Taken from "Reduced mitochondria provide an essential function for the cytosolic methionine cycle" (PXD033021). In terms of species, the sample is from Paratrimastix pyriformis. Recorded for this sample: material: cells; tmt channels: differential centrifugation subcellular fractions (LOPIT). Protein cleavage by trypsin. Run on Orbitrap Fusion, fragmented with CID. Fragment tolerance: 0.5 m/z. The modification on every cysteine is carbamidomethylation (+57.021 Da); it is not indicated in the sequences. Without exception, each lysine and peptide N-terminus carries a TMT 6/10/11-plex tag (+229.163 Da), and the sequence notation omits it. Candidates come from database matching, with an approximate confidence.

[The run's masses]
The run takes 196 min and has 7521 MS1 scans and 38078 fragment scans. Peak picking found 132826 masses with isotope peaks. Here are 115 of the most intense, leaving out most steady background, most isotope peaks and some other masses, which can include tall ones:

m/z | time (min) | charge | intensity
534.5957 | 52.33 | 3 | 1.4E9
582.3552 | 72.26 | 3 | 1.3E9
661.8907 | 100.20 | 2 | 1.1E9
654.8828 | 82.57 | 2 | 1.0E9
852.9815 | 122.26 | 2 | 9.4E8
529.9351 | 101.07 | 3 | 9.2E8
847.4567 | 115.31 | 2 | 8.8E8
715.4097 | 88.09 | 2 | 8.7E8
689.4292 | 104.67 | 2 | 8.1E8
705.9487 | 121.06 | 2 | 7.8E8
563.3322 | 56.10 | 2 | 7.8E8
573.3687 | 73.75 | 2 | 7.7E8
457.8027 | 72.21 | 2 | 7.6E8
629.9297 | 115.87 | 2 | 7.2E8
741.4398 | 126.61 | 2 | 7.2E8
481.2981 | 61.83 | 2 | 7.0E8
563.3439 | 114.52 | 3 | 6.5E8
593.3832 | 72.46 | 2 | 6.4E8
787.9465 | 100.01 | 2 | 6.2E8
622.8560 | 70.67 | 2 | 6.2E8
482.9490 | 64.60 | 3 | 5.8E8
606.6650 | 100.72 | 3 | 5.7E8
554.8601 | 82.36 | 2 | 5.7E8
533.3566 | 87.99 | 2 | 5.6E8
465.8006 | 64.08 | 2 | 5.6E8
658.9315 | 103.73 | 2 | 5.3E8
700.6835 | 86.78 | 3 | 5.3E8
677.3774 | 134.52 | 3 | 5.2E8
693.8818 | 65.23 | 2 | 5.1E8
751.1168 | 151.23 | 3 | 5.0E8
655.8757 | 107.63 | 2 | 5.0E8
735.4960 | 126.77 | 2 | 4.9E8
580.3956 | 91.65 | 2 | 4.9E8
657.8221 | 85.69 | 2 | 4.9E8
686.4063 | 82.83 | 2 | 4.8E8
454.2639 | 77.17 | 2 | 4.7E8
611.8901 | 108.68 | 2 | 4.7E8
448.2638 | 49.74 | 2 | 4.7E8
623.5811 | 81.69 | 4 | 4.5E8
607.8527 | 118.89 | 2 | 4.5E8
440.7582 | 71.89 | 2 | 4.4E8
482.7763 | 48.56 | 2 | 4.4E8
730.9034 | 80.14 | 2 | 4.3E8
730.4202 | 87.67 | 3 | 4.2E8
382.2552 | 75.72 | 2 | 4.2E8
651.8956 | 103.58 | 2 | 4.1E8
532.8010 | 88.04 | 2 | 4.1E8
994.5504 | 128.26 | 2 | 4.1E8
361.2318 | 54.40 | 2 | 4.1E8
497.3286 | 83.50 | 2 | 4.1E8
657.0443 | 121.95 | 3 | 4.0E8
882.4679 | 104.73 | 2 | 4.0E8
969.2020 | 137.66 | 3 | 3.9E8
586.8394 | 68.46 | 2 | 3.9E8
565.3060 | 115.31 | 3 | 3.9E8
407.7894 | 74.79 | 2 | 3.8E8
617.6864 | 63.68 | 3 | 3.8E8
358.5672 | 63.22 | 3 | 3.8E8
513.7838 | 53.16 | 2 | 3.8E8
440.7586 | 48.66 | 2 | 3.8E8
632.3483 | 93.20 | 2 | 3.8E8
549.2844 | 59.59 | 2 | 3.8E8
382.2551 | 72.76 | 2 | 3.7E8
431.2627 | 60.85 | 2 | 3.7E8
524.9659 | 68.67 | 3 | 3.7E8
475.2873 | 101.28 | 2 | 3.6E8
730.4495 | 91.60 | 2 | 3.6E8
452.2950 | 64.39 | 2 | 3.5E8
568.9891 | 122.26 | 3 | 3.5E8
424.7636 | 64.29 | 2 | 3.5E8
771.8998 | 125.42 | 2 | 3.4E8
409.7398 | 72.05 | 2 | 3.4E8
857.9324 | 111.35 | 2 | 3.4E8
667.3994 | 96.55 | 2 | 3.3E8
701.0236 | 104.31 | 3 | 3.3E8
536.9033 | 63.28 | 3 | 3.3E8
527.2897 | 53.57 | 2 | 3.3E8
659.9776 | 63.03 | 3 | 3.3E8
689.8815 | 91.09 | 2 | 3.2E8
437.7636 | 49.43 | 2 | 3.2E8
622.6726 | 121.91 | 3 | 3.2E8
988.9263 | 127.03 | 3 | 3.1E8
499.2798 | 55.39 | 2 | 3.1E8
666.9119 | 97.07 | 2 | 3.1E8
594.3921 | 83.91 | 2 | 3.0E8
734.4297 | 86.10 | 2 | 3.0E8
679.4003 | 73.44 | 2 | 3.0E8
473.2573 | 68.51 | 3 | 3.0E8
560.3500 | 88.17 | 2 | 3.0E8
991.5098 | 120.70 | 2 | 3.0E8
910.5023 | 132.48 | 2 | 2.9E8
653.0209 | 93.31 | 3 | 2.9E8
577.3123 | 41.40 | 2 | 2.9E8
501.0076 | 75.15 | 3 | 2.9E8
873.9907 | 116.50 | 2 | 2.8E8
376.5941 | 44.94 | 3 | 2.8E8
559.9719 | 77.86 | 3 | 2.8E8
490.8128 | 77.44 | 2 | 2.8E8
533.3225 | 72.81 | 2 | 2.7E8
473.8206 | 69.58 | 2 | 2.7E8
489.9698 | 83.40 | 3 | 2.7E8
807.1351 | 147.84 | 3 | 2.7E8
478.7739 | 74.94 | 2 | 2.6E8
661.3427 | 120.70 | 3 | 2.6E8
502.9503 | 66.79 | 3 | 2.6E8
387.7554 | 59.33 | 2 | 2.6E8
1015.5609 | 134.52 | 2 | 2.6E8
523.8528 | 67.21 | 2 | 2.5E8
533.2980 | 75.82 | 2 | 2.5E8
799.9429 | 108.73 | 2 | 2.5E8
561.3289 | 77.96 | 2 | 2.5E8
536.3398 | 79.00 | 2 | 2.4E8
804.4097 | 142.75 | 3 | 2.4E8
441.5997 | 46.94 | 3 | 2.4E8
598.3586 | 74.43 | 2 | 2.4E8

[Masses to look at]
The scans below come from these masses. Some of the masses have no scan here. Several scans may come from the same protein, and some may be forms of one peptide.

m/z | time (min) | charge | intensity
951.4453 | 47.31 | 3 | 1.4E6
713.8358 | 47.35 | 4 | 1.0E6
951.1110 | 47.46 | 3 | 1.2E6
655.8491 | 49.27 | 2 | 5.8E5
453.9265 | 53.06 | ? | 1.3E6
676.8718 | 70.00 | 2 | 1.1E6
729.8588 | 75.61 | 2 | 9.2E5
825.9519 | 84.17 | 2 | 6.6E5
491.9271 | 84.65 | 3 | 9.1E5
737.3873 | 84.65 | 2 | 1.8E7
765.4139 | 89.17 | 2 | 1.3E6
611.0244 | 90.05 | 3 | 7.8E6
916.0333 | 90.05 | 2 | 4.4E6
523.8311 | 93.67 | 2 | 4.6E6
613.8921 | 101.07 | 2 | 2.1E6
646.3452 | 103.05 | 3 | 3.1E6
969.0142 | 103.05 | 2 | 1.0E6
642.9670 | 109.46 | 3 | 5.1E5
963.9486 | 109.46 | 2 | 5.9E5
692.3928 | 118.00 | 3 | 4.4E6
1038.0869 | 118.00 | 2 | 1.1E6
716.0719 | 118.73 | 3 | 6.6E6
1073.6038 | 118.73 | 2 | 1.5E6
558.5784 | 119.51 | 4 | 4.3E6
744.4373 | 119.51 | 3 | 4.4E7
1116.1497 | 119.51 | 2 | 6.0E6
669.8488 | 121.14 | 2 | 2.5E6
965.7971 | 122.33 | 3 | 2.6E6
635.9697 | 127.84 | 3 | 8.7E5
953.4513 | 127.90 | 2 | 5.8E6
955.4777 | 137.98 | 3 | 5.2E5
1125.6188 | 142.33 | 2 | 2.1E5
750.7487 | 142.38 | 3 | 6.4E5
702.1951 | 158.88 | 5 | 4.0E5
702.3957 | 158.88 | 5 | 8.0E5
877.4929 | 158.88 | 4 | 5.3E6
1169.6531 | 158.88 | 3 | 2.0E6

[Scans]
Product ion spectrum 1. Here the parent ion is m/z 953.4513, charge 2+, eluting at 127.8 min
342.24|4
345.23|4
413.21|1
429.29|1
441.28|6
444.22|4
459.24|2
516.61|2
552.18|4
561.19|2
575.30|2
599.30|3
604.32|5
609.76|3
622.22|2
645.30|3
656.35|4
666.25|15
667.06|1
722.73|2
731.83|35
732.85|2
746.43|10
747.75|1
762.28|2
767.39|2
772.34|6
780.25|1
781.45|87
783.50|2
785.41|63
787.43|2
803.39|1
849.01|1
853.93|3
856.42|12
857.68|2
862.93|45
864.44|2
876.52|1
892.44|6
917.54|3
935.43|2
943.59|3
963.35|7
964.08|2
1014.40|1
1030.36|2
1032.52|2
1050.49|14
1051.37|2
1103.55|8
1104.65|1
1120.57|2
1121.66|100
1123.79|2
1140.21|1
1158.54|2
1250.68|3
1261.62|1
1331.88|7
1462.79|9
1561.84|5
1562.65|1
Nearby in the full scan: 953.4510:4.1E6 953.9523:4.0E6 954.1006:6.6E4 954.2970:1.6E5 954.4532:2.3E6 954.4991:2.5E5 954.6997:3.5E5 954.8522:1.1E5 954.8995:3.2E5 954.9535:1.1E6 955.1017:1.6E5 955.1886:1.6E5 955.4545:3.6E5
Putative peptide: AQSESCASAPLMVYY
Conf.: firm, 99%
Source protein: Tenascin (PAPYR_951, A0ABQ8UT77)
Fragment annotation:
b9	1121.66
y6	785.41
b8	1050.49
y7	856.42
b12	1462.79
b9-H2O	1103.55
b7	963.35
b11	1331.88
b6	892.44
b13	1561.84
y2	345.23
y3	444.22
b4	645.30
y8	943.59
y4	575.30
a6	864.44
b8 M+1	1051.37
y6-H2O	767.39
b13 M+1	1562.65

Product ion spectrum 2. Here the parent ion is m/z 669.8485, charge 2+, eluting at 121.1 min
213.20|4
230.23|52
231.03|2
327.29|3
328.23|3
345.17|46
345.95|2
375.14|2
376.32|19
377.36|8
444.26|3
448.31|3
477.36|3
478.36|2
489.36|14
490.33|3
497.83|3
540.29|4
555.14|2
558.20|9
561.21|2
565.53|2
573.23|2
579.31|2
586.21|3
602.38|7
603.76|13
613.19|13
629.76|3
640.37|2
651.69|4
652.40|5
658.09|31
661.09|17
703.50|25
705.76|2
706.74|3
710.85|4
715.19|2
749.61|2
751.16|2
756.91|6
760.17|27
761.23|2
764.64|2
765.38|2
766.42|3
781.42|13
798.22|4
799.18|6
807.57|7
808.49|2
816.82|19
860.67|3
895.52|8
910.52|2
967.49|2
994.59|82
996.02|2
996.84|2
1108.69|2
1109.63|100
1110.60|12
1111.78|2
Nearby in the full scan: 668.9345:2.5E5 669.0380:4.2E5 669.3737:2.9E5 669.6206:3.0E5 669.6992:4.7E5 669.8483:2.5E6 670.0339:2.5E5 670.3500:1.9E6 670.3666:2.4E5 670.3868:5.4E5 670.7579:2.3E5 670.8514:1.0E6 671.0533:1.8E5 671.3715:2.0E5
Putative peptide: FYQINVDPN
Conf.: firm, 99%
Source protein: Tenascin (PAPYR_951, A0ABQ8UT77)
Fragment annotation:
b7	1109.63
b6	994.59
y2	230.23
y3	345.17
p-H2O 2+	661.09
b4	781.42
b7 M+1	1110.60
y5	558.20
b5	895.52
y2-NH3	213.20
y4	444.26
y3-NH3	328.23

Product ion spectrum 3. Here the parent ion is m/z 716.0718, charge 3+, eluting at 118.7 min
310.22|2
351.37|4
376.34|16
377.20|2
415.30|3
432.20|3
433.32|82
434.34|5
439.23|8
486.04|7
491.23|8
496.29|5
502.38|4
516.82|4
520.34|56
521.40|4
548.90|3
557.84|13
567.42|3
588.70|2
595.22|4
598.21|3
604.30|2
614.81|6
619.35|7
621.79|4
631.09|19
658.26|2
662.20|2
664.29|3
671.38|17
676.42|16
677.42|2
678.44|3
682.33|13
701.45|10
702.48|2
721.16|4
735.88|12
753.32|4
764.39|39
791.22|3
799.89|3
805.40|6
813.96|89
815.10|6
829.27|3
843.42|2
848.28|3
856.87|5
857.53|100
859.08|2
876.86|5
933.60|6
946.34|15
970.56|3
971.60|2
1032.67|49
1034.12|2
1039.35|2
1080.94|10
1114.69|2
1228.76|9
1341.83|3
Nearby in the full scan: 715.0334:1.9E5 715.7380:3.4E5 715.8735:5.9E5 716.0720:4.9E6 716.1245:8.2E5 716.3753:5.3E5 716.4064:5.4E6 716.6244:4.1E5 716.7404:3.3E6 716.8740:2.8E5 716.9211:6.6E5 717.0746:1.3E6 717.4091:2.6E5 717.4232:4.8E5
Putative peptide: ASIDTTDVPVIEGVSGK
Conf.: firm, 99%
Source protein: Tenascin (PAPYR_951, A0ABQ8UT77)
Fragment annotation:
b15 2+	857.53
b14 2+	813.96
y2	433.32
y3	520.34
b8	1032.67
b13 2+	764.39
b11 2+	671.38
y1	376.34
y5	676.42
y9 2+	557.84
b12 2+	735.88
b10	1228.76
y4	619.35
b7	933.60
y6	805.40
y2 M+1	434.34
y3 M+1	521.40
y3-H2O	502.38
b8 2+	516.82
b11	1341.83
y2-H2O	415.30
y5 M+1	677.42
y1 M+1	377.20
y9	1114.69

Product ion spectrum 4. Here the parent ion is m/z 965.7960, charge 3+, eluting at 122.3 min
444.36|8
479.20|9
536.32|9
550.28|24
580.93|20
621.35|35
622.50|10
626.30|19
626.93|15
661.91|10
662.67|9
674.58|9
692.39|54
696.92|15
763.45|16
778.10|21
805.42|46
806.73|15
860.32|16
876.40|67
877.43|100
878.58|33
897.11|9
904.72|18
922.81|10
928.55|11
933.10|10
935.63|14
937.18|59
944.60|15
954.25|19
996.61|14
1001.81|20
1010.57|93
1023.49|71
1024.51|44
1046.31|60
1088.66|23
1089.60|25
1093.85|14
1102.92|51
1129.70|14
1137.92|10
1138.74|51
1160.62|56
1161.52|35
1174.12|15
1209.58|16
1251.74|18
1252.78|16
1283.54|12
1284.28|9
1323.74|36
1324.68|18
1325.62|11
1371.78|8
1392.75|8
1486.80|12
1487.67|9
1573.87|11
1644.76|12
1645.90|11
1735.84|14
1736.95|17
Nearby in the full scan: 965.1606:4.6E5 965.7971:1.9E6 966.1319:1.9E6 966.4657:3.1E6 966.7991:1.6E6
Putative peptide: TLSMTNPNYGTYYHFALAAASCGR
Conf.: firm, 99%
Source protein: Tenascin (PAPYR_951, A0ABQ8UT77)
Fragment annotation:
b6	877.43
y10	1023.49
y9	876.40
b16 2+	1046.31
b14 2+	937.18
y11	1160.62
y7	692.39
b17 2+	1102.92
y8	805.42
y10 M+1	1024.51
y12	1323.74
y6	621.35
y11 M+1	1161.52
b6 M+1	878.58
y5	550.28
b8	1088.66
b12-H2O 2+	778.10
y11 2+	580.93
b9	1251.74
y12 M+1	1324.68
y16 2+	904.72
b13 M+1	1736.95
b20 2+	1209.58
b5	763.45
b13	1735.84
y23 2+	1283.54
y15	1644.76
y13	1486.80
y15 M+1	1645.90
y6 M+1	622.50
y4	479.20
y13 M+1	1487.67
b2	444.36
b11-NH3	1392.75

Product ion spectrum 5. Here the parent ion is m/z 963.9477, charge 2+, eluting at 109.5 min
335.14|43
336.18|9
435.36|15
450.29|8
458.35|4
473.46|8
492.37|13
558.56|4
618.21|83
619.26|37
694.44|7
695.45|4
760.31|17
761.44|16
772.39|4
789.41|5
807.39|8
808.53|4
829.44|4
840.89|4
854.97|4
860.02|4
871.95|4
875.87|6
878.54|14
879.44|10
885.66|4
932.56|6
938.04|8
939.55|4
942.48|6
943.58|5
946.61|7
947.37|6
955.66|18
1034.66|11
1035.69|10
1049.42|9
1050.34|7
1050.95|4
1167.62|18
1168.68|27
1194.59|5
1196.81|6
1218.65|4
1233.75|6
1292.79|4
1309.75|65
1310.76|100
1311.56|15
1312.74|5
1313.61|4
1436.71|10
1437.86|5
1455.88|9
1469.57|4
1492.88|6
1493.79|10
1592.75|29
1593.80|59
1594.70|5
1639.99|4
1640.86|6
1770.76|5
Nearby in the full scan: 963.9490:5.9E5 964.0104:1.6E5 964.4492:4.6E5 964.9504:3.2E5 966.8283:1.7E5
Putative peptide: FDTTLAGVCDPAN[+0.9840]CR
Conf.: firm, 99%
Source protein: Tenascin (PAPYR_951, A0ABQ8UT77)
Fragment annotation:
y5	618.21
b10	1309.75
y2	335.14
y5 M+1	619.26
b13	1592.75
b6	878.54
b2	492.37
b8	1034.66
b6 M+1	879.44
y9	1049.42
y3	450.29
b5	807.39
y9 M+1	1050.34
b4	694.44
b9	1194.59
b5-H2O	789.41
b5 M+1	808.53
b4 M+1	695.45

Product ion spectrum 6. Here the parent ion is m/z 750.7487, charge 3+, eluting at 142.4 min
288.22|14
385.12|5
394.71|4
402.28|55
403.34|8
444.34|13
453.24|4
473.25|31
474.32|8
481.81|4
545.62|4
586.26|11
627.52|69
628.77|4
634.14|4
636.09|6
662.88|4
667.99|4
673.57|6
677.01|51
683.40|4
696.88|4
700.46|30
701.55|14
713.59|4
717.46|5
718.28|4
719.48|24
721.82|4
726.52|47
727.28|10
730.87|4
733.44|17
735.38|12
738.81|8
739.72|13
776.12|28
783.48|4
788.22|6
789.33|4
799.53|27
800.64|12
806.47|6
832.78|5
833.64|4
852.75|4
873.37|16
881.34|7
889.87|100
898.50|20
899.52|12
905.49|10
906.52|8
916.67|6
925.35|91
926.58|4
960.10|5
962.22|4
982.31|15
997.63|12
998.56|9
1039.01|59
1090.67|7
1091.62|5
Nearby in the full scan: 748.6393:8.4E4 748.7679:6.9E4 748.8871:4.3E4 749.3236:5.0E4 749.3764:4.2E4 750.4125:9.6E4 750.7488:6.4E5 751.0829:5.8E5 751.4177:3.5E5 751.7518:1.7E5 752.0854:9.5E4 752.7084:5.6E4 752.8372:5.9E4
Putative peptide: DSSSISVGQYVVVNLANIR
Conf.: firm, 99%
Source protein: Tenascin (PAPYR_951, A0ABQ8UT77)
Fragment annotation:
b15 2+	889.87
b16 2+	925.35
b10 2+	627.52
b18 2+	1039.01
y3	402.28
b11 2+	677.01
b12 2+	726.52
y4	473.25
y6	700.46
b13 2+	776.12
y7	799.53
b5	719.48
y8	898.50
b17 2+	982.31
y2	288.22
y6 M+1	701.55
y9	997.63
y8 M+1	899.52
y7 M+1	800.64
y5	586.26
b7	905.49
y9 M+1	998.56
y4 M+1	474.32
y3 M+1	403.34
b9	1090.67
y12 2+	673.57
b6	806.47
b12-H2O 2+	717.46
b9 M+1	1091.62
y6-NH3	683.40

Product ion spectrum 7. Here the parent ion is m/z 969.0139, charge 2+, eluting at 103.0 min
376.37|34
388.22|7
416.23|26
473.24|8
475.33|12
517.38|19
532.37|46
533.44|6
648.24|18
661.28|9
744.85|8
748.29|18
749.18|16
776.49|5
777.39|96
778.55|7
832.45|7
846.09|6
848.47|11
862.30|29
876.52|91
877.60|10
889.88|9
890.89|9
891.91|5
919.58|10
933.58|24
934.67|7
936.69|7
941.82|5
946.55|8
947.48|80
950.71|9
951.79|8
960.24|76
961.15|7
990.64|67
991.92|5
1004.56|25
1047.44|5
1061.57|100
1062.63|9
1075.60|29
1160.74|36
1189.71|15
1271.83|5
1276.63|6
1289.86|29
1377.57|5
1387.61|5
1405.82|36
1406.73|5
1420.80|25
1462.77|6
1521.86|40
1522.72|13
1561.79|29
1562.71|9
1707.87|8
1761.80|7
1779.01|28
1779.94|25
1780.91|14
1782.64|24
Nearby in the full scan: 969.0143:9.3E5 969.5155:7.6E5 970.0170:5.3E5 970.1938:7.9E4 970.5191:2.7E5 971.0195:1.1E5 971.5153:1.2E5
Putative peptide: WTMEVAGANSEGVK
Conf.: firm, 99%
Source protein: Tenascin (PAPYR_951, A0ABQ8UT77)
Fragment annotation:
y9	1061.57
b4	777.39
b5	876.52
b6	947.48
p-H2O 2+	960.24
y8	990.64
y3	532.37
y13	1521.86
b11	1405.82
y10	1160.74
y1	376.37
b8	1075.60
y11	1289.86
b13	1561.79
b1	416.23
y12	1420.80
b7	1004.56
y7	933.58
b2	517.38
b9	1189.71
y13 M+1	1522.72
y2	475.33
a5	848.47
a6	919.58
b5 M+1	877.60
y9 M+1	1062.63
b13 M+1	1562.71
y7 M+1	934.67
b4 M+1	778.55
a1	388.22
b12	1462.77
b10	1276.63
y3 M+1	533.44
b11 M+1	1406.73
y11-H2O	1271.83
b11-H2O	1387.61

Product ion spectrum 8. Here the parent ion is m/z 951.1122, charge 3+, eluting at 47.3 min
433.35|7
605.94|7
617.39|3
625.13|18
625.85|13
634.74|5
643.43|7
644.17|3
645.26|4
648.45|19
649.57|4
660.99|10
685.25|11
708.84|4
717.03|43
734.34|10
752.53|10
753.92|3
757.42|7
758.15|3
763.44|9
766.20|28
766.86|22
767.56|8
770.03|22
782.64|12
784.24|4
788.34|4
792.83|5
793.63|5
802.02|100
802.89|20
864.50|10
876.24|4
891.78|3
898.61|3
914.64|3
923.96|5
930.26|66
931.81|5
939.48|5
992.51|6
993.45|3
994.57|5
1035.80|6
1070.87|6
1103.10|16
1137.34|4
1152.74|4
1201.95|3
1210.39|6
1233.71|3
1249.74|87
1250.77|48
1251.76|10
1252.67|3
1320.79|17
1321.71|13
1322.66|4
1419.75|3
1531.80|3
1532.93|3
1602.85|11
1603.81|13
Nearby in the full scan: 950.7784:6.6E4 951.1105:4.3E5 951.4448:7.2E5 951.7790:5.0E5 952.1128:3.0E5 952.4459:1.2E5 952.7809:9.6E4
Putative peptide: TGQEHCQGTGM[+15.9949]VAPCQTDSQGK
Conf.: firm, 99%
Source protein: Tenascin (PAPYR_951, A0ABQ8UT77)
Fragment annotation:
b13 2+	802.02
y9	1249.74
b15 2+	930.26
y9 M+1	1250.77
b11 2+	717.03
y4	648.45
y10	1320.79
y10 M+1	1321.71
b13 M+1	1603.81
b5	782.64
b13	1602.85
y6	864.50
y10 2+	660.99
y5	763.44
y2	433.35
b10 2+	643.43
b12-H2O 2+	757.42
y17 2+	1035.80
y7	992.51
b16 2+	994.57
y12 2+	784.24
y8	1152.74
y4 M+1	649.57
y11	1419.75
b12 M+1	1532.93
y7 M+1	993.45
y15 2+	891.78
b12	1531.80

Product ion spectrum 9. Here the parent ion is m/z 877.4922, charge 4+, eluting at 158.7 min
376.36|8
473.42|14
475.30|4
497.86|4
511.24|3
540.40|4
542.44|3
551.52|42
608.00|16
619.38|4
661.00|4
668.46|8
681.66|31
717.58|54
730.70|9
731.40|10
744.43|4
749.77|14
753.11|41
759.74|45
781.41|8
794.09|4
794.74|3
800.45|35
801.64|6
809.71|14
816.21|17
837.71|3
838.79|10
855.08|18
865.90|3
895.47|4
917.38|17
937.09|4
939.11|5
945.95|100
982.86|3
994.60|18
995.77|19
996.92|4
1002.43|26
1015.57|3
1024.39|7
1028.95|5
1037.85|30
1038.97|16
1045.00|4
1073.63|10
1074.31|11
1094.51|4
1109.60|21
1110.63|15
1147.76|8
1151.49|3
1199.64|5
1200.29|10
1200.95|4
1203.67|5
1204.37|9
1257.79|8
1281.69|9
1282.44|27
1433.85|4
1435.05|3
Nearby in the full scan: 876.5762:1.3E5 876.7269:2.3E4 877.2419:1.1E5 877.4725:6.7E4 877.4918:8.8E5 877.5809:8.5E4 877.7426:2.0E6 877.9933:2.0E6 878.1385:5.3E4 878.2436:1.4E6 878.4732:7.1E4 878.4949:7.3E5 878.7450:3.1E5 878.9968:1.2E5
Relative to scan 2, this peptide measures about 2168.26 Da heavier. The peaks in common include that scan's b4, b5, b6 and b7.
Putative peptide: FYQINVDPNIALGSDLGVFLRPTQGSVK
Conf.: firm, 99%
Source protein: Tenascin (PAPYR_951, A0ABQ8UT77)
Fragment annotation:
y16 2+	945.95
b10 2+	717.58
y12 2+	759.74
y8 2+	551.52
b11 2+	753.11
y21 3+	800.45
y10 2+	681.66
y18 2+	1037.85
y17 2+	1002.43
b7	1109.60
b16 2+	995.77
b6	994.60
y13 2+	816.21
y15 2+	917.38
y9 2+	608.00
b7 M+1	1110.63
b12 2+	809.71
y7 2+	473.42
y22 3+	838.79
b18 2+	1073.63
b21 2+	1281.69
b3	668.46
y1	376.36
b4	781.41
b15 2+	939.11
y21 2+	1199.64
b20 2+	1203.67
b10	1433.85
y4	619.38
y19 2+	1094.51
y2	475.30
b5	895.47
b2	540.40
b10 M+1	1435.05
y20 2+	1151.49

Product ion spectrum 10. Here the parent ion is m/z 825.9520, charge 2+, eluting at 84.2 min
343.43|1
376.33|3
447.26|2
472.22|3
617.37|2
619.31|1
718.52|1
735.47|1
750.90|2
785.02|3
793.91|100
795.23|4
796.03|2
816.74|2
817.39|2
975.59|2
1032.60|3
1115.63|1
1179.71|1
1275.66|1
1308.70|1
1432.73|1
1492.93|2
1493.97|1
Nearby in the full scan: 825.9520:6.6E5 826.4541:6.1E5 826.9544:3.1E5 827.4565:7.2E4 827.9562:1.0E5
Putative peptide: LEM[+15.9949]GPCTGLAK
Conf.: good, 90%
Source protein: Tenascin (PAPYR_951, A0ABQ8UT77)
Fragment annotation:
y8	1032.60
y1	376.33
b2	472.22
b10	1275.66

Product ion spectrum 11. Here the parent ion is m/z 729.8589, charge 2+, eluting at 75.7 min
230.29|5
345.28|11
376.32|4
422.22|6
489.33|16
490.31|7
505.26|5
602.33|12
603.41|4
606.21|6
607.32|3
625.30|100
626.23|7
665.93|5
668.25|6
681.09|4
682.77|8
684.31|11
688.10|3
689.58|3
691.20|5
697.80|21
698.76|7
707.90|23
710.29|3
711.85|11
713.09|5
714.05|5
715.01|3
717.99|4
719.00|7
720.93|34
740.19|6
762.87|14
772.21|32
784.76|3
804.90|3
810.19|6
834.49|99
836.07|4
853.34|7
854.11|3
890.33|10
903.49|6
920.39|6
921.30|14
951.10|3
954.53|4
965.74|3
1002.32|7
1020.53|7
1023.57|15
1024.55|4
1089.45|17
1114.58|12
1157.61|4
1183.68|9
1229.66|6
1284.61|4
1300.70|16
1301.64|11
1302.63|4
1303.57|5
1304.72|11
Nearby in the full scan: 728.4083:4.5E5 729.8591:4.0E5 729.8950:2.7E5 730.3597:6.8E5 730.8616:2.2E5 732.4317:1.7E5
Putative peptide: DCTLDSVYTR
Conf.: firm, 99%
Source protein: Tenascin (PAPYR_951, A0ABQ8UT77)
Fragment annotation:
y5	625.30
b5	834.49
p-H2O 2+	720.93
b6	921.30
y9	1114.58
b1	345.28
b8	1183.68
b7	1020.53
y5 M+1	626.23
b3	606.21
y3-NH3	422.22
b6-H2O	903.49
b2	505.26
y8	954.53
b9	1284.61

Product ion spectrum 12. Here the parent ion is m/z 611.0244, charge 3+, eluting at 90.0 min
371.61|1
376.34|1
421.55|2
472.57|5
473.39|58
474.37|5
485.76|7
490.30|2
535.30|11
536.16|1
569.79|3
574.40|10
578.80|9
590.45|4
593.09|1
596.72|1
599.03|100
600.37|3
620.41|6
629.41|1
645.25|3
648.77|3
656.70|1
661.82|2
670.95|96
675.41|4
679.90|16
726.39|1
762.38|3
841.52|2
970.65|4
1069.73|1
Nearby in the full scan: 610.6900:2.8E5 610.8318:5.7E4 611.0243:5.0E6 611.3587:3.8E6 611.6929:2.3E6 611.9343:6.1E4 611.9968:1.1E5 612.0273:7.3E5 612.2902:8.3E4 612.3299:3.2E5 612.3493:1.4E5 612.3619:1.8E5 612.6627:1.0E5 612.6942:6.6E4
Putative peptide: SLAGSPVEVSTTPK
Conf.: firm, 99%
Source protein: Tenascin (PAPYR_951, A0ABQ8UT77)
Fragment annotation:
b12-H2O 2+	670.95
y2	473.39
b12 2+	679.90
b9 2+	535.30
y3	574.40
b10 2+	578.80
b8 2+	485.76
b11-H2O 2+	620.41
y2 M+1	474.37
y4	675.41
b8	970.65
b10-H2O 2+	569.79
b5	645.25
y5	762.38
b7	841.52

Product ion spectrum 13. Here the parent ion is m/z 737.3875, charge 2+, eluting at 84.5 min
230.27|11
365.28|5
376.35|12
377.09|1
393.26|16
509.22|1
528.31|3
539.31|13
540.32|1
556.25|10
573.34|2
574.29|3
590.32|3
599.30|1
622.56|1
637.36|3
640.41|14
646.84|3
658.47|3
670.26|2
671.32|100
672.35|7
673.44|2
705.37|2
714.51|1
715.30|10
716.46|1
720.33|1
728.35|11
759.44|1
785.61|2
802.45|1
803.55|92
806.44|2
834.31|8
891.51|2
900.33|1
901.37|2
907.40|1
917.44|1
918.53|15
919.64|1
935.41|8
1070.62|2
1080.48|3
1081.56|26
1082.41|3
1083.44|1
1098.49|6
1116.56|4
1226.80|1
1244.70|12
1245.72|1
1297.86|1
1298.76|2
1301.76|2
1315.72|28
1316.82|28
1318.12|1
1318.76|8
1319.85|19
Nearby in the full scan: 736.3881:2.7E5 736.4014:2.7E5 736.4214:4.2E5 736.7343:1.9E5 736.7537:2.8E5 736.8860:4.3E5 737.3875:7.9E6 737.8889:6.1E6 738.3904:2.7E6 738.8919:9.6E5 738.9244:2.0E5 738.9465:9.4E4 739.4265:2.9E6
Putative peptide: YYDYTYK
Conf.: firm, 99%
Source protein: Tenascin (PAPYR_951, A0ABQ8UT77)
Fragment annotation:
b3	671.32
y4	803.55
y6	1081.56
b1	393.26
y5	918.53
y3	640.41
y2	539.31
y1	376.35
p-H2O 2+	728.35
b2	556.25
b5	935.41
b4	834.31
b3 M+1	672.35
b6	1098.49
a1	365.28
y6 M+1	1082.41
a2	528.31
b6-H2O	1080.48
a4	806.44
y2 M+1	540.32
y5 M+1	919.64

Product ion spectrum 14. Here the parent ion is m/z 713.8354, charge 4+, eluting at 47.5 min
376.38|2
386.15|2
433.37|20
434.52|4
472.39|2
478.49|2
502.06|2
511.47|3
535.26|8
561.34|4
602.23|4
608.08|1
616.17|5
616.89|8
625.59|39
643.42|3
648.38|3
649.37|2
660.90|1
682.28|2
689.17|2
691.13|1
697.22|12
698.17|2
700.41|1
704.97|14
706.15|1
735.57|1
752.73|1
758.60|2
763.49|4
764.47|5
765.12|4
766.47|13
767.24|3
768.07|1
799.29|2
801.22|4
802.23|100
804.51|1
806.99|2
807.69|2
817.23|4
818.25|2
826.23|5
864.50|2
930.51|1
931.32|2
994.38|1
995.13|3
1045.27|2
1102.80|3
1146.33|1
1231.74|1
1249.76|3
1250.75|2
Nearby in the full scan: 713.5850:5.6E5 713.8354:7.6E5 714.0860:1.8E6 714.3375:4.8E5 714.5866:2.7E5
Putative peptide: TGQEHCQGTGM[+15.9949]VAPCQTDSQGK selected as M+1
Conf.: firm, 99%
Source protein: Tenascin (PAPYR_951, A0ABQ8UT77)
Fragment annotation:
b13 2+	802.23
y9 2+	625.59
y2	433.37
b12 2+	766.47
b5-H2O	764.47
y3	561.34
y2 M+1	434.52
y5	763.49
y4	648.38
b10 2+	643.42
y9	1249.76
b18 2+	1102.80
b17 2+	1045.27
y9 M+1	1250.75
y4 M+1	649.37

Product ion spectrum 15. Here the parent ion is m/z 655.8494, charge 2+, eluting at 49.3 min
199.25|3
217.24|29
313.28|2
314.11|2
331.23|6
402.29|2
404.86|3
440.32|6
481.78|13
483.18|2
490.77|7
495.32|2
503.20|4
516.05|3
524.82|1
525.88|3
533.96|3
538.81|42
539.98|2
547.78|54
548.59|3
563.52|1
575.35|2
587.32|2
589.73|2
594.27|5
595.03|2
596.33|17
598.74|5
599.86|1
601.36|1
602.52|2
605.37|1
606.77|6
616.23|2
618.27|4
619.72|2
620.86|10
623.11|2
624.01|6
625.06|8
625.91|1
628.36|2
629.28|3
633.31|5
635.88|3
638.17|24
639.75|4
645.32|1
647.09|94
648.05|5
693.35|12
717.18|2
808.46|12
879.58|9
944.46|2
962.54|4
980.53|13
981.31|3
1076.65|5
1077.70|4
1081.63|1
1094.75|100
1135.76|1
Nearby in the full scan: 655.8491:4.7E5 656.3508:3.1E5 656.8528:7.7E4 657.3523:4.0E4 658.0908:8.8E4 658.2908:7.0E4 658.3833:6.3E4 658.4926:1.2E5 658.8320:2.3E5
Putative peptide: HQVVDATNPT
Conf.: firm, 99%
Source protein: Tenascin (PAPYR_951, A0ABQ8UT77)
Fragment annotation:
b8	1094.75
p-H2O 2+	647.09
b8 2+	547.78
b8-H2O 2+	538.81
y2	217.24
b9 2+	596.33
b7	980.53
b7-H2O 2+	481.78
b4	693.35
b5	808.46
b6	879.58
y3	331.23
b3	594.27
b8-H2O	1076.65
y6	618.27
y5	503.20
b7-H2O	962.54
y2-H2O	199.25
y9	944.46
b2	495.32

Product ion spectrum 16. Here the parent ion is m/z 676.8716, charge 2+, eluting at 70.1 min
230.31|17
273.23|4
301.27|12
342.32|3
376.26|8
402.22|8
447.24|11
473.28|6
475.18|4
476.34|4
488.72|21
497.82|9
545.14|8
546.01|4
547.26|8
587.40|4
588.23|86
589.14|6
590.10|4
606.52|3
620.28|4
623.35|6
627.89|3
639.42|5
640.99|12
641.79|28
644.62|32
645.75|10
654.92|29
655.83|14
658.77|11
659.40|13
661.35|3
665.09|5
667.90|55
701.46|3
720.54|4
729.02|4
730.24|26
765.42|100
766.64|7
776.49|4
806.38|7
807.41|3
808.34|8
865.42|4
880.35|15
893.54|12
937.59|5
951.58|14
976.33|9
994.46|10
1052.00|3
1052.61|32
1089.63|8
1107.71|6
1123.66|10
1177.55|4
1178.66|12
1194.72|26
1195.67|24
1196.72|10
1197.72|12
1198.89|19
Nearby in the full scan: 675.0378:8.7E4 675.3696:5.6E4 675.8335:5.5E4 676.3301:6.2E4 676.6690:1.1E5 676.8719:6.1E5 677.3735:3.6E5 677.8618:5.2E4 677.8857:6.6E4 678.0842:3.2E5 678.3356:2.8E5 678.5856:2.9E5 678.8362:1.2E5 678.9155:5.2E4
Putative peptide: ATADAAYTIAR
Conf.: firm, 99%
Source protein: Tenascin (PAPYR_951, A0ABQ8UT77)
Fragment annotation:
y7	765.42
b4	588.23
p-H2O 2+	667.90
y10	1052.61
y8	880.35
y9	951.58
b5	659.40
b7	893.54
b10	1178.66
b1	301.27
b8	994.46
b2	402.22
b9-H2O	1089.63
b3	473.28
y5	623.35
b4 M+1	589.14
b9	1107.71
a1	273.23
y3-NH3	342.32

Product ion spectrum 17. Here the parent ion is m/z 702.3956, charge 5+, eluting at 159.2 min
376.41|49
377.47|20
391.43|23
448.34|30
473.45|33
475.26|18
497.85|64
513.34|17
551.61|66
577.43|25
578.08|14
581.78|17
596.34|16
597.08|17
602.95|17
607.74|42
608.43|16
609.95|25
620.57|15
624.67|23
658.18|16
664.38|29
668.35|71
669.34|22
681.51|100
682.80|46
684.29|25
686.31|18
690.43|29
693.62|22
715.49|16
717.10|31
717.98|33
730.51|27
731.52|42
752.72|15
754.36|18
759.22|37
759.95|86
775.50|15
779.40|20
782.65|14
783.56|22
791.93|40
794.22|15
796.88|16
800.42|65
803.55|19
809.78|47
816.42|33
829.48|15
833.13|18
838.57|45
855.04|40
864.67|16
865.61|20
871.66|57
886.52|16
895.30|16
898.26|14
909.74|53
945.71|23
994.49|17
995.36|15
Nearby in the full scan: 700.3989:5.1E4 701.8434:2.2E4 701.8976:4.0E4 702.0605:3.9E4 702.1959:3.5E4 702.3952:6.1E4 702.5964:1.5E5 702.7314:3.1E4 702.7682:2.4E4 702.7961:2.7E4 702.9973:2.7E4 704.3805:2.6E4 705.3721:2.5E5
Putative peptide: FYQINVDPNIALGSDLGVFLRPTQGSVK selected as M+1
Conf.: firm, 98%
Source protein: Tenascin (PAPYR_951, A0ABQ8UT77)
Fragment annotation:
y10 2+	681.51
b3	668.35
y21 3+	800.42
y23 3+	871.66
y24 3+	909.74
y1	376.41
y7 2+	473.45
y16 2+ or y7	945.71
b3 M+1	669.34
y2	475.26
b6	994.49

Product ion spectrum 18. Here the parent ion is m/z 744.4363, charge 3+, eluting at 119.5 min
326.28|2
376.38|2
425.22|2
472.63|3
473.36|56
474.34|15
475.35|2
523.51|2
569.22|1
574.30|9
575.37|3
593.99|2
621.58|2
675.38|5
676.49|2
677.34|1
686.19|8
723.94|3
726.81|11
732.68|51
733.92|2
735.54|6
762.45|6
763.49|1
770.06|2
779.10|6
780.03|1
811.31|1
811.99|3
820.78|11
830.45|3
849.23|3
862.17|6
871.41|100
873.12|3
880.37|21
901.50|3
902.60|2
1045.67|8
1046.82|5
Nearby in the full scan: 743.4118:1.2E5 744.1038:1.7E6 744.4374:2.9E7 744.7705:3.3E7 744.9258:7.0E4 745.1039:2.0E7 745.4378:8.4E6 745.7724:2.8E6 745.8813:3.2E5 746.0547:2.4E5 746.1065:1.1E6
Compared with scan 12, this peptide measures about 400.24 Da heavier. Recurring here: scan 12's y2, y3, y4 and y5. Moved by the same mass, divided by the ion's charge: scan 12's b5 to 1045.67 (b9 here), b8 2+ to 686.19 (b12 2+ here), b9 2+ to 735.54 (b13 2+ here), b10 2+ to 779.10 (b14 2+ here), b12 2+ to 880.37 (b16 2+ here).
Putative peptide: LSVTSLAGSPVEVSTTPK
Conf.: good, 90%
Source protein: Tenascin (PAPYR_951, A0ABQ8UT77)
Fragment annotation:
b16-H2O 2+	871.41
y2	473.36
b16 2+	880.37
y2 M+1	474.34
b15-H2O 2+ or b15-NH3 2+	820.78
b13-H2O 2+ or b13-NH3 2+	726.81
y3	574.30
b12 2+	686.19
b9	1045.67
b14 2+	779.10
y5	762.45
b13 2+	735.54
b9 M+1	1046.82
y4	675.38
y3 M+1	575.37
b6	830.45
b9 2+	523.51
y9 2+	593.99
y4 M+1	676.49
y5 M+1	763.49

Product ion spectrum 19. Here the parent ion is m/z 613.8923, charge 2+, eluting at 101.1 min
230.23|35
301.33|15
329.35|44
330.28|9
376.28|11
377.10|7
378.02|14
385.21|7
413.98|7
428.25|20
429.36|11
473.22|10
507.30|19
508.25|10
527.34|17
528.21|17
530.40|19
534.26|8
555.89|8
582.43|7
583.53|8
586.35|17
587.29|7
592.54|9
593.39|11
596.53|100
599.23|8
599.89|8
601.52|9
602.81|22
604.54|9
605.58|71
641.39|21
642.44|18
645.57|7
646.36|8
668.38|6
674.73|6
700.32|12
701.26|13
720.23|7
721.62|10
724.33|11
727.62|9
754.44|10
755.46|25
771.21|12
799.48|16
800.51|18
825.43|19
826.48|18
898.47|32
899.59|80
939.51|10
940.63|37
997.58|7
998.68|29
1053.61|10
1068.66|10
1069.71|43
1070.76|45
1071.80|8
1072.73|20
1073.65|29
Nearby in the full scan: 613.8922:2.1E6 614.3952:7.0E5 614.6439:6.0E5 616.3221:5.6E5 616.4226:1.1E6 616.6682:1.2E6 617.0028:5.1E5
Compared with scan 6, this peptide measures about 1023.45 Da lighter. Shared peaks include scan 6's y4, y5, y6, y7 and y8.
Putative peptide: VVVNLANIR
Conf.: firm, 99%
Source protein: Tenascin (PAPYR_951, A0ABQ8UT77)
Fragment annotation:
b1	329.35
y8	898.47
b4	641.39
b2	428.25
b6	825.43
b3	527.34
y5	586.35
y7	799.48
a1	301.33
y6	700.32
y4	473.22
b5	754.44
b7	939.51
y3-NH3	385.21
y5 M+1	587.29

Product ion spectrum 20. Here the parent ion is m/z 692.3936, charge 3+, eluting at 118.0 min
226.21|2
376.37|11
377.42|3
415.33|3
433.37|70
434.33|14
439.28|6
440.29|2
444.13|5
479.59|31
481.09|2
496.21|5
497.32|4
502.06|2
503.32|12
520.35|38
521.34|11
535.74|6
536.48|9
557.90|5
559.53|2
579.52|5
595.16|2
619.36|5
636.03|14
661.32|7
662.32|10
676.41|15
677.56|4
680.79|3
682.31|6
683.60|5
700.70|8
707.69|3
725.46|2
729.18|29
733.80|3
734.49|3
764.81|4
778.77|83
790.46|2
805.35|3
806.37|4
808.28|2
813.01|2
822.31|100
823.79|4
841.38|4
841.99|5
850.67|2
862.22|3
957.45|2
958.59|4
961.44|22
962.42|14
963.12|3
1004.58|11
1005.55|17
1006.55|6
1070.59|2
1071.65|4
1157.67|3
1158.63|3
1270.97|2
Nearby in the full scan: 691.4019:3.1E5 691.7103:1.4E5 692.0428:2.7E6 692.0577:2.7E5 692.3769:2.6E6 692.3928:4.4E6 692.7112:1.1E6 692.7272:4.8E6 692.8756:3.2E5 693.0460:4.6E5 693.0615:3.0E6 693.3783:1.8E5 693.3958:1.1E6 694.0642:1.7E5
Against scan 3, the neutral mass is about 71.03 Da lighter. Shared peaks include that scan's y1, y2, y3, y4, y5, y6 and y9 2+. Moved by the same mass, divided by the ion's charge: that scan's b8 to 961.44 (b7 here), b10 to 1157.67 (b9 here), b11 2+ to 636.03 (b10 2+ here), b13 2+ to 729.18 (b12 2+ here), b14 2+ to 778.77 (b13 2+ here).
Putative peptide: SIDTTDVPVIEGVSGK
Conf.: firm, 99%
Source protein: Tenascin (PAPYR_951, A0ABQ8UT77)
Fragment annotation:
b14 2+	822.31
b13 2+	778.77
y2	433.37
y3	520.35
b12 2+	729.18
b7	961.44
y5	676.41
y2 M+1	434.33
b10 2+	636.03
b7 M+1	962.42
y3-NH3	503.32
y1	376.37
y3 M+1	521.34
b9 2+	579.52
y9 2+	557.90
y4	619.36
y5 M+1	677.56
b9	1157.67
b9 M+1	1158.63
y6	805.35
y1 M+1	377.42
y2-H2O	415.33
b15 2+	850.67

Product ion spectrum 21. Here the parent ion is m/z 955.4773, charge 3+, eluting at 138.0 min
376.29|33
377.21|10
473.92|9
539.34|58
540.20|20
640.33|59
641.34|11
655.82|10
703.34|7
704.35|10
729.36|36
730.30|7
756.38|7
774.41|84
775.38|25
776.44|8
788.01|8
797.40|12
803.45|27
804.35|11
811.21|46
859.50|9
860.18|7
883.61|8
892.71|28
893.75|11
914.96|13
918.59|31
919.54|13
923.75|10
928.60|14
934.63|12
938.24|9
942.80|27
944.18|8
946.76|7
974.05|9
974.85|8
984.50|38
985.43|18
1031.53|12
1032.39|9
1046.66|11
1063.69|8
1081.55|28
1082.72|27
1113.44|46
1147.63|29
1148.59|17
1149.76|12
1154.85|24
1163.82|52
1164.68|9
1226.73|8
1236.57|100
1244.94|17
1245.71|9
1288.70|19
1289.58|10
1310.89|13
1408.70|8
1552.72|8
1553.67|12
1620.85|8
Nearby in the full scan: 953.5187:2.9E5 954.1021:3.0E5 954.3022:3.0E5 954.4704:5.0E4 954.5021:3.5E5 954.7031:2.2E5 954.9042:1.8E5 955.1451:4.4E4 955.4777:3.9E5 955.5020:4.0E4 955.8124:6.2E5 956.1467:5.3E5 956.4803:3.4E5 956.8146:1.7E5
Compared with scan 13, the neutral mass is about 1390.65 Da heavier. Shared peaks include scan 13's y1, y2, y3, y4, y5 and y6.
Putative peptide: TISATAPIYYM[+15.9949]YYYDYTYK
Conf.: firm, 99%
Source protein: Tenascin (PAPYR_951, A0ABQ8UT77)
Fragment annotation:
b6	774.41
y3	640.33
y2	539.34
b17 2+	1163.82
b16 2+	1113.44
b12 2+	811.21
b8	984.50
b11 2+	729.36
y1	376.29
y5	918.59
b9	1147.63
b13 2+	892.71
y6	1081.55
y4	803.45
b6 M+1	775.38
y2 M+1	540.20
b8 M+1	985.43
b9 M+1	1148.59
b18 2+	1244.94
y5 M+1	919.54
b15 2+	1031.53
y4 M+1	804.35
y3 M+1	641.34
b10 2+	655.82
y8 2+	704.35
y1 M+1	377.21
y10 2+	859.50
b14 2+	974.05
b13-H2O 2+	883.61
y7-H2O	1226.73
b12	1620.85
b6-H2O	756.38
b5	703.34

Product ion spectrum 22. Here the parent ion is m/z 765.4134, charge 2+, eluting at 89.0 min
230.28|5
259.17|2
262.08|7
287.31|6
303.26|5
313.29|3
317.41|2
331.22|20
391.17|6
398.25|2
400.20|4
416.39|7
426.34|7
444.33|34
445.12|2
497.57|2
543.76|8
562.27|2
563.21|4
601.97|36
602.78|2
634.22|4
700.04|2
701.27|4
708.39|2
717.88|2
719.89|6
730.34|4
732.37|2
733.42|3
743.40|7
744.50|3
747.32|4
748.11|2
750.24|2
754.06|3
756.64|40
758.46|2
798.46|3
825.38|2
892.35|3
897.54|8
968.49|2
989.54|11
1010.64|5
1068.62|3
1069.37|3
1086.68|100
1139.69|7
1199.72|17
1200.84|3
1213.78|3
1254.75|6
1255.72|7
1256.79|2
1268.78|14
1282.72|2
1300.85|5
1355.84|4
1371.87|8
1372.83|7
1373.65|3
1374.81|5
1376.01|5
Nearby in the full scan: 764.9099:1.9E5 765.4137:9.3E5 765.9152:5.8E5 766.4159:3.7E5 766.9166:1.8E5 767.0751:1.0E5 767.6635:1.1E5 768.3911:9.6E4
Putative peptide: TLPPCVIEESR
Conf.: firm, 99%
Source protein: Tenascin (PAPYR_951, A0ABQ8UT77)
Fragment annotation:
y9	1086.68
p-H2O 2+	756.64
b2	444.33
b1	331.22
y10	1199.72
b9	1268.78
y8	989.54
b6	897.54
b8	1139.69
b2-H2O	426.34
a2	416.39
y2	262.08
y3	391.17
a1	303.26
b7	1010.64
b10	1355.84
y9-H2O	1068.62
y10 M+1	1200.84
b5	798.46
y6	732.37

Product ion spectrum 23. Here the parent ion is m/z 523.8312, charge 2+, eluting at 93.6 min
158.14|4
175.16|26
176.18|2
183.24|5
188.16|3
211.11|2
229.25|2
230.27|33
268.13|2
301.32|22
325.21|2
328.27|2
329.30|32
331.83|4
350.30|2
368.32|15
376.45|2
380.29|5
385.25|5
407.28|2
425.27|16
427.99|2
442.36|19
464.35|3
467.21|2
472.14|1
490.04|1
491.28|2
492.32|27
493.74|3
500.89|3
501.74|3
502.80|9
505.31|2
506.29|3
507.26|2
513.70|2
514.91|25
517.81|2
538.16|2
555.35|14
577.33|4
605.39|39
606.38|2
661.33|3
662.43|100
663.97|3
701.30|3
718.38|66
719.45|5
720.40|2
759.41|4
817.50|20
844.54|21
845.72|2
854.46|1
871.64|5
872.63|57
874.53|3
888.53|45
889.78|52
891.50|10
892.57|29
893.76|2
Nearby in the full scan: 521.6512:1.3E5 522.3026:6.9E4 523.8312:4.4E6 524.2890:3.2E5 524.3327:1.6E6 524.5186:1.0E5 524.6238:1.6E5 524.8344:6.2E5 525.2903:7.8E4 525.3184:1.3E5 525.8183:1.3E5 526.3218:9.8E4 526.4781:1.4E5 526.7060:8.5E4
Putative peptide: VYLGPLR
Conf.: firm, 99%
Source protein: Tenascin (PAPYR_951, A0ABQ8UT77)
Fragment annotation:
b4	662.43
y6	718.38
b6	872.63
b3	605.39
b1	329.30
b2	492.32
y1	175.16
p-H2O 2+	514.91
a1	301.32
a6	844.54
y4	442.36
y4-NH3	425.27
y3-NH3	368.32
y5	555.35
y6 M+1	719.45
y3	385.25
b5	759.41
a3	577.33
y1-NH3	158.14
a2	464.35
b3 M+1	606.38

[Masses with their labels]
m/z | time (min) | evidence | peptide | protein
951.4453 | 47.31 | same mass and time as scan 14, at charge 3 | TGQEHCQGTGM[+15.9949]VAPCQTDSQGK selected as M+1 | Tenascin (A0ABQ8UT77)
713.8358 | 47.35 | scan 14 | TGQEHCQGTGM[+15.9949]VAPCQTDSQGK selected as M+1 | Tenascin (A0ABQ8UT77)
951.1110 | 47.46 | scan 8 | TGQEHCQGTGM[+15.9949]VAPCQTDSQGK | Tenascin (A0ABQ8UT77)
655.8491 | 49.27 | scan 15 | HQVVDATNPT | Tenascin (A0ABQ8UT77)
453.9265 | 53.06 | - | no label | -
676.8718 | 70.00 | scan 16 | ATADAAYTIAR | Tenascin (A0ABQ8UT77)
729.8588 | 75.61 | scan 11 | DCTLDSVYTR | Tenascin (A0ABQ8UT77)
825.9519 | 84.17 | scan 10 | LEM[+15.9949]GPCTGLAK | Tenascin (A0ABQ8UT77)
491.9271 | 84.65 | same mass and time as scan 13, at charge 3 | YYDYTYK | Tenascin (A0ABQ8UT77)
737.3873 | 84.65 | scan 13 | YYDYTYK | Tenascin (A0ABQ8UT77)
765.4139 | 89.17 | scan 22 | TLPPCVIEESR | Tenascin (A0ABQ8UT77)
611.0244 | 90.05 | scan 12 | SLAGSPVEVSTTPK | Tenascin (A0ABQ8UT77)
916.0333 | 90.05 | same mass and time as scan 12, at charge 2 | SLAGSPVEVSTTPK | Tenascin (A0ABQ8UT77)
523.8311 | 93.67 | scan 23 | VYLGPLR | Tenascin (A0ABQ8UT77)
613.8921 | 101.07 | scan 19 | VVVNLANIR | Tenascin (A0ABQ8UT77)
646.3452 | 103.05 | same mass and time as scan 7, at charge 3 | WTMEVAGANSEGVK | Tenascin (A0ABQ8UT77)
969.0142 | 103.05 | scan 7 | WTMEVAGANSEGVK | Tenascin (A0ABQ8UT77)
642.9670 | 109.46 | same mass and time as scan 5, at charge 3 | FDTTLAGVCDPAN[+0.9840]CR | Tenascin (A0ABQ8UT77)
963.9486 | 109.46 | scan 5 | FDTTLAGVCDPAN[+0.9840]CR | Tenascin (A0ABQ8UT77)
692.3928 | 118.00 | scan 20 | SIDTTDVPVIEGVSGK | Tenascin (A0ABQ8UT77)
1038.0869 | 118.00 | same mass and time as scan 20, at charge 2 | SIDTTDVPVIEGVSGK | Tenascin (A0ABQ8UT77)
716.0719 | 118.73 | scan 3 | ASIDTTDVPVIEGVSGK | Tenascin (A0ABQ8UT77)
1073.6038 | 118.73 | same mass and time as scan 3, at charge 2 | ASIDTTDVPVIEGVSGK | Tenascin (A0ABQ8UT77)
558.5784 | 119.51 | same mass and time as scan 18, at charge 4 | LSVTSLAGSPVEVSTTPK | Tenascin (A0ABQ8UT77)
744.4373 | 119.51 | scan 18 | LSVTSLAGSPVEVSTTPK | Tenascin (A0ABQ8UT77)
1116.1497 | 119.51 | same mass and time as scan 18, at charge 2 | LSVTSLAGSPVEVSTTPK | Tenascin (A0ABQ8UT77)
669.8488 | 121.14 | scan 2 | FYQINVDPN | Tenascin (A0ABQ8UT77)
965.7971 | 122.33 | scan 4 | TLSMTNPNYGTYYHFALAAASCGR | Tenascin (A0ABQ8UT77)
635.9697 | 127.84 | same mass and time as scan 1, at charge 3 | AQSESCASAPLMVYY | Tenascin (A0ABQ8UT77)
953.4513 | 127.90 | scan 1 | AQSESCASAPLMVYY | Tenascin (A0ABQ8UT77)
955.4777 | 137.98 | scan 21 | TISATAPIYYM[+15.9949]YYYDYTYK | Tenascin (A0ABQ8UT77)
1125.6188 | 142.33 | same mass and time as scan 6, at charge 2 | DSSSISVGQYVVVNLANIR | Tenascin (A0ABQ8UT77)
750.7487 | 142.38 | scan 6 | DSSSISVGQYVVVNLANIR | Tenascin (A0ABQ8UT77)
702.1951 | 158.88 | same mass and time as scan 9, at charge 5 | FYQINVDPNIALGSDLGVFLRPTQGSVK | Tenascin (A0ABQ8UT77)
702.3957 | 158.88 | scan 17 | FYQINVDPNIALGSDLGVFLRPTQGSVK selected as M+1 | Tenascin (A0ABQ8UT77)
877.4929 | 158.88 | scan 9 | FYQINVDPNIALGSDLGVFLRPTQGSVK | Tenascin (A0ABQ8UT77)
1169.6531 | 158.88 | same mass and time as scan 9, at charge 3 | FYQINVDPNIALGSDLGVFLRPTQGSVK | Tenascin (A0ABQ8UT77)

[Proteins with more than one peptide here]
- Scans 1, 2, 3, 4, 5, 6, 7, 8, 9, 10, 11, 12, 13, 14, 15, 16, 17, 18, 19, 20, 21, 22 and 23: 21 peptides of Tenascin (PAPYR_951, A0ABQ8UT77). These scans cover residues 1049-1067, 1079-1093, 1116-1126, 1309-1375, 1614-1624, 1676-1703, 1750-1760, 1775-1793, 1884-1901, 2073-2087, 2146-2162 and 2206-2225 of its 3574 residues.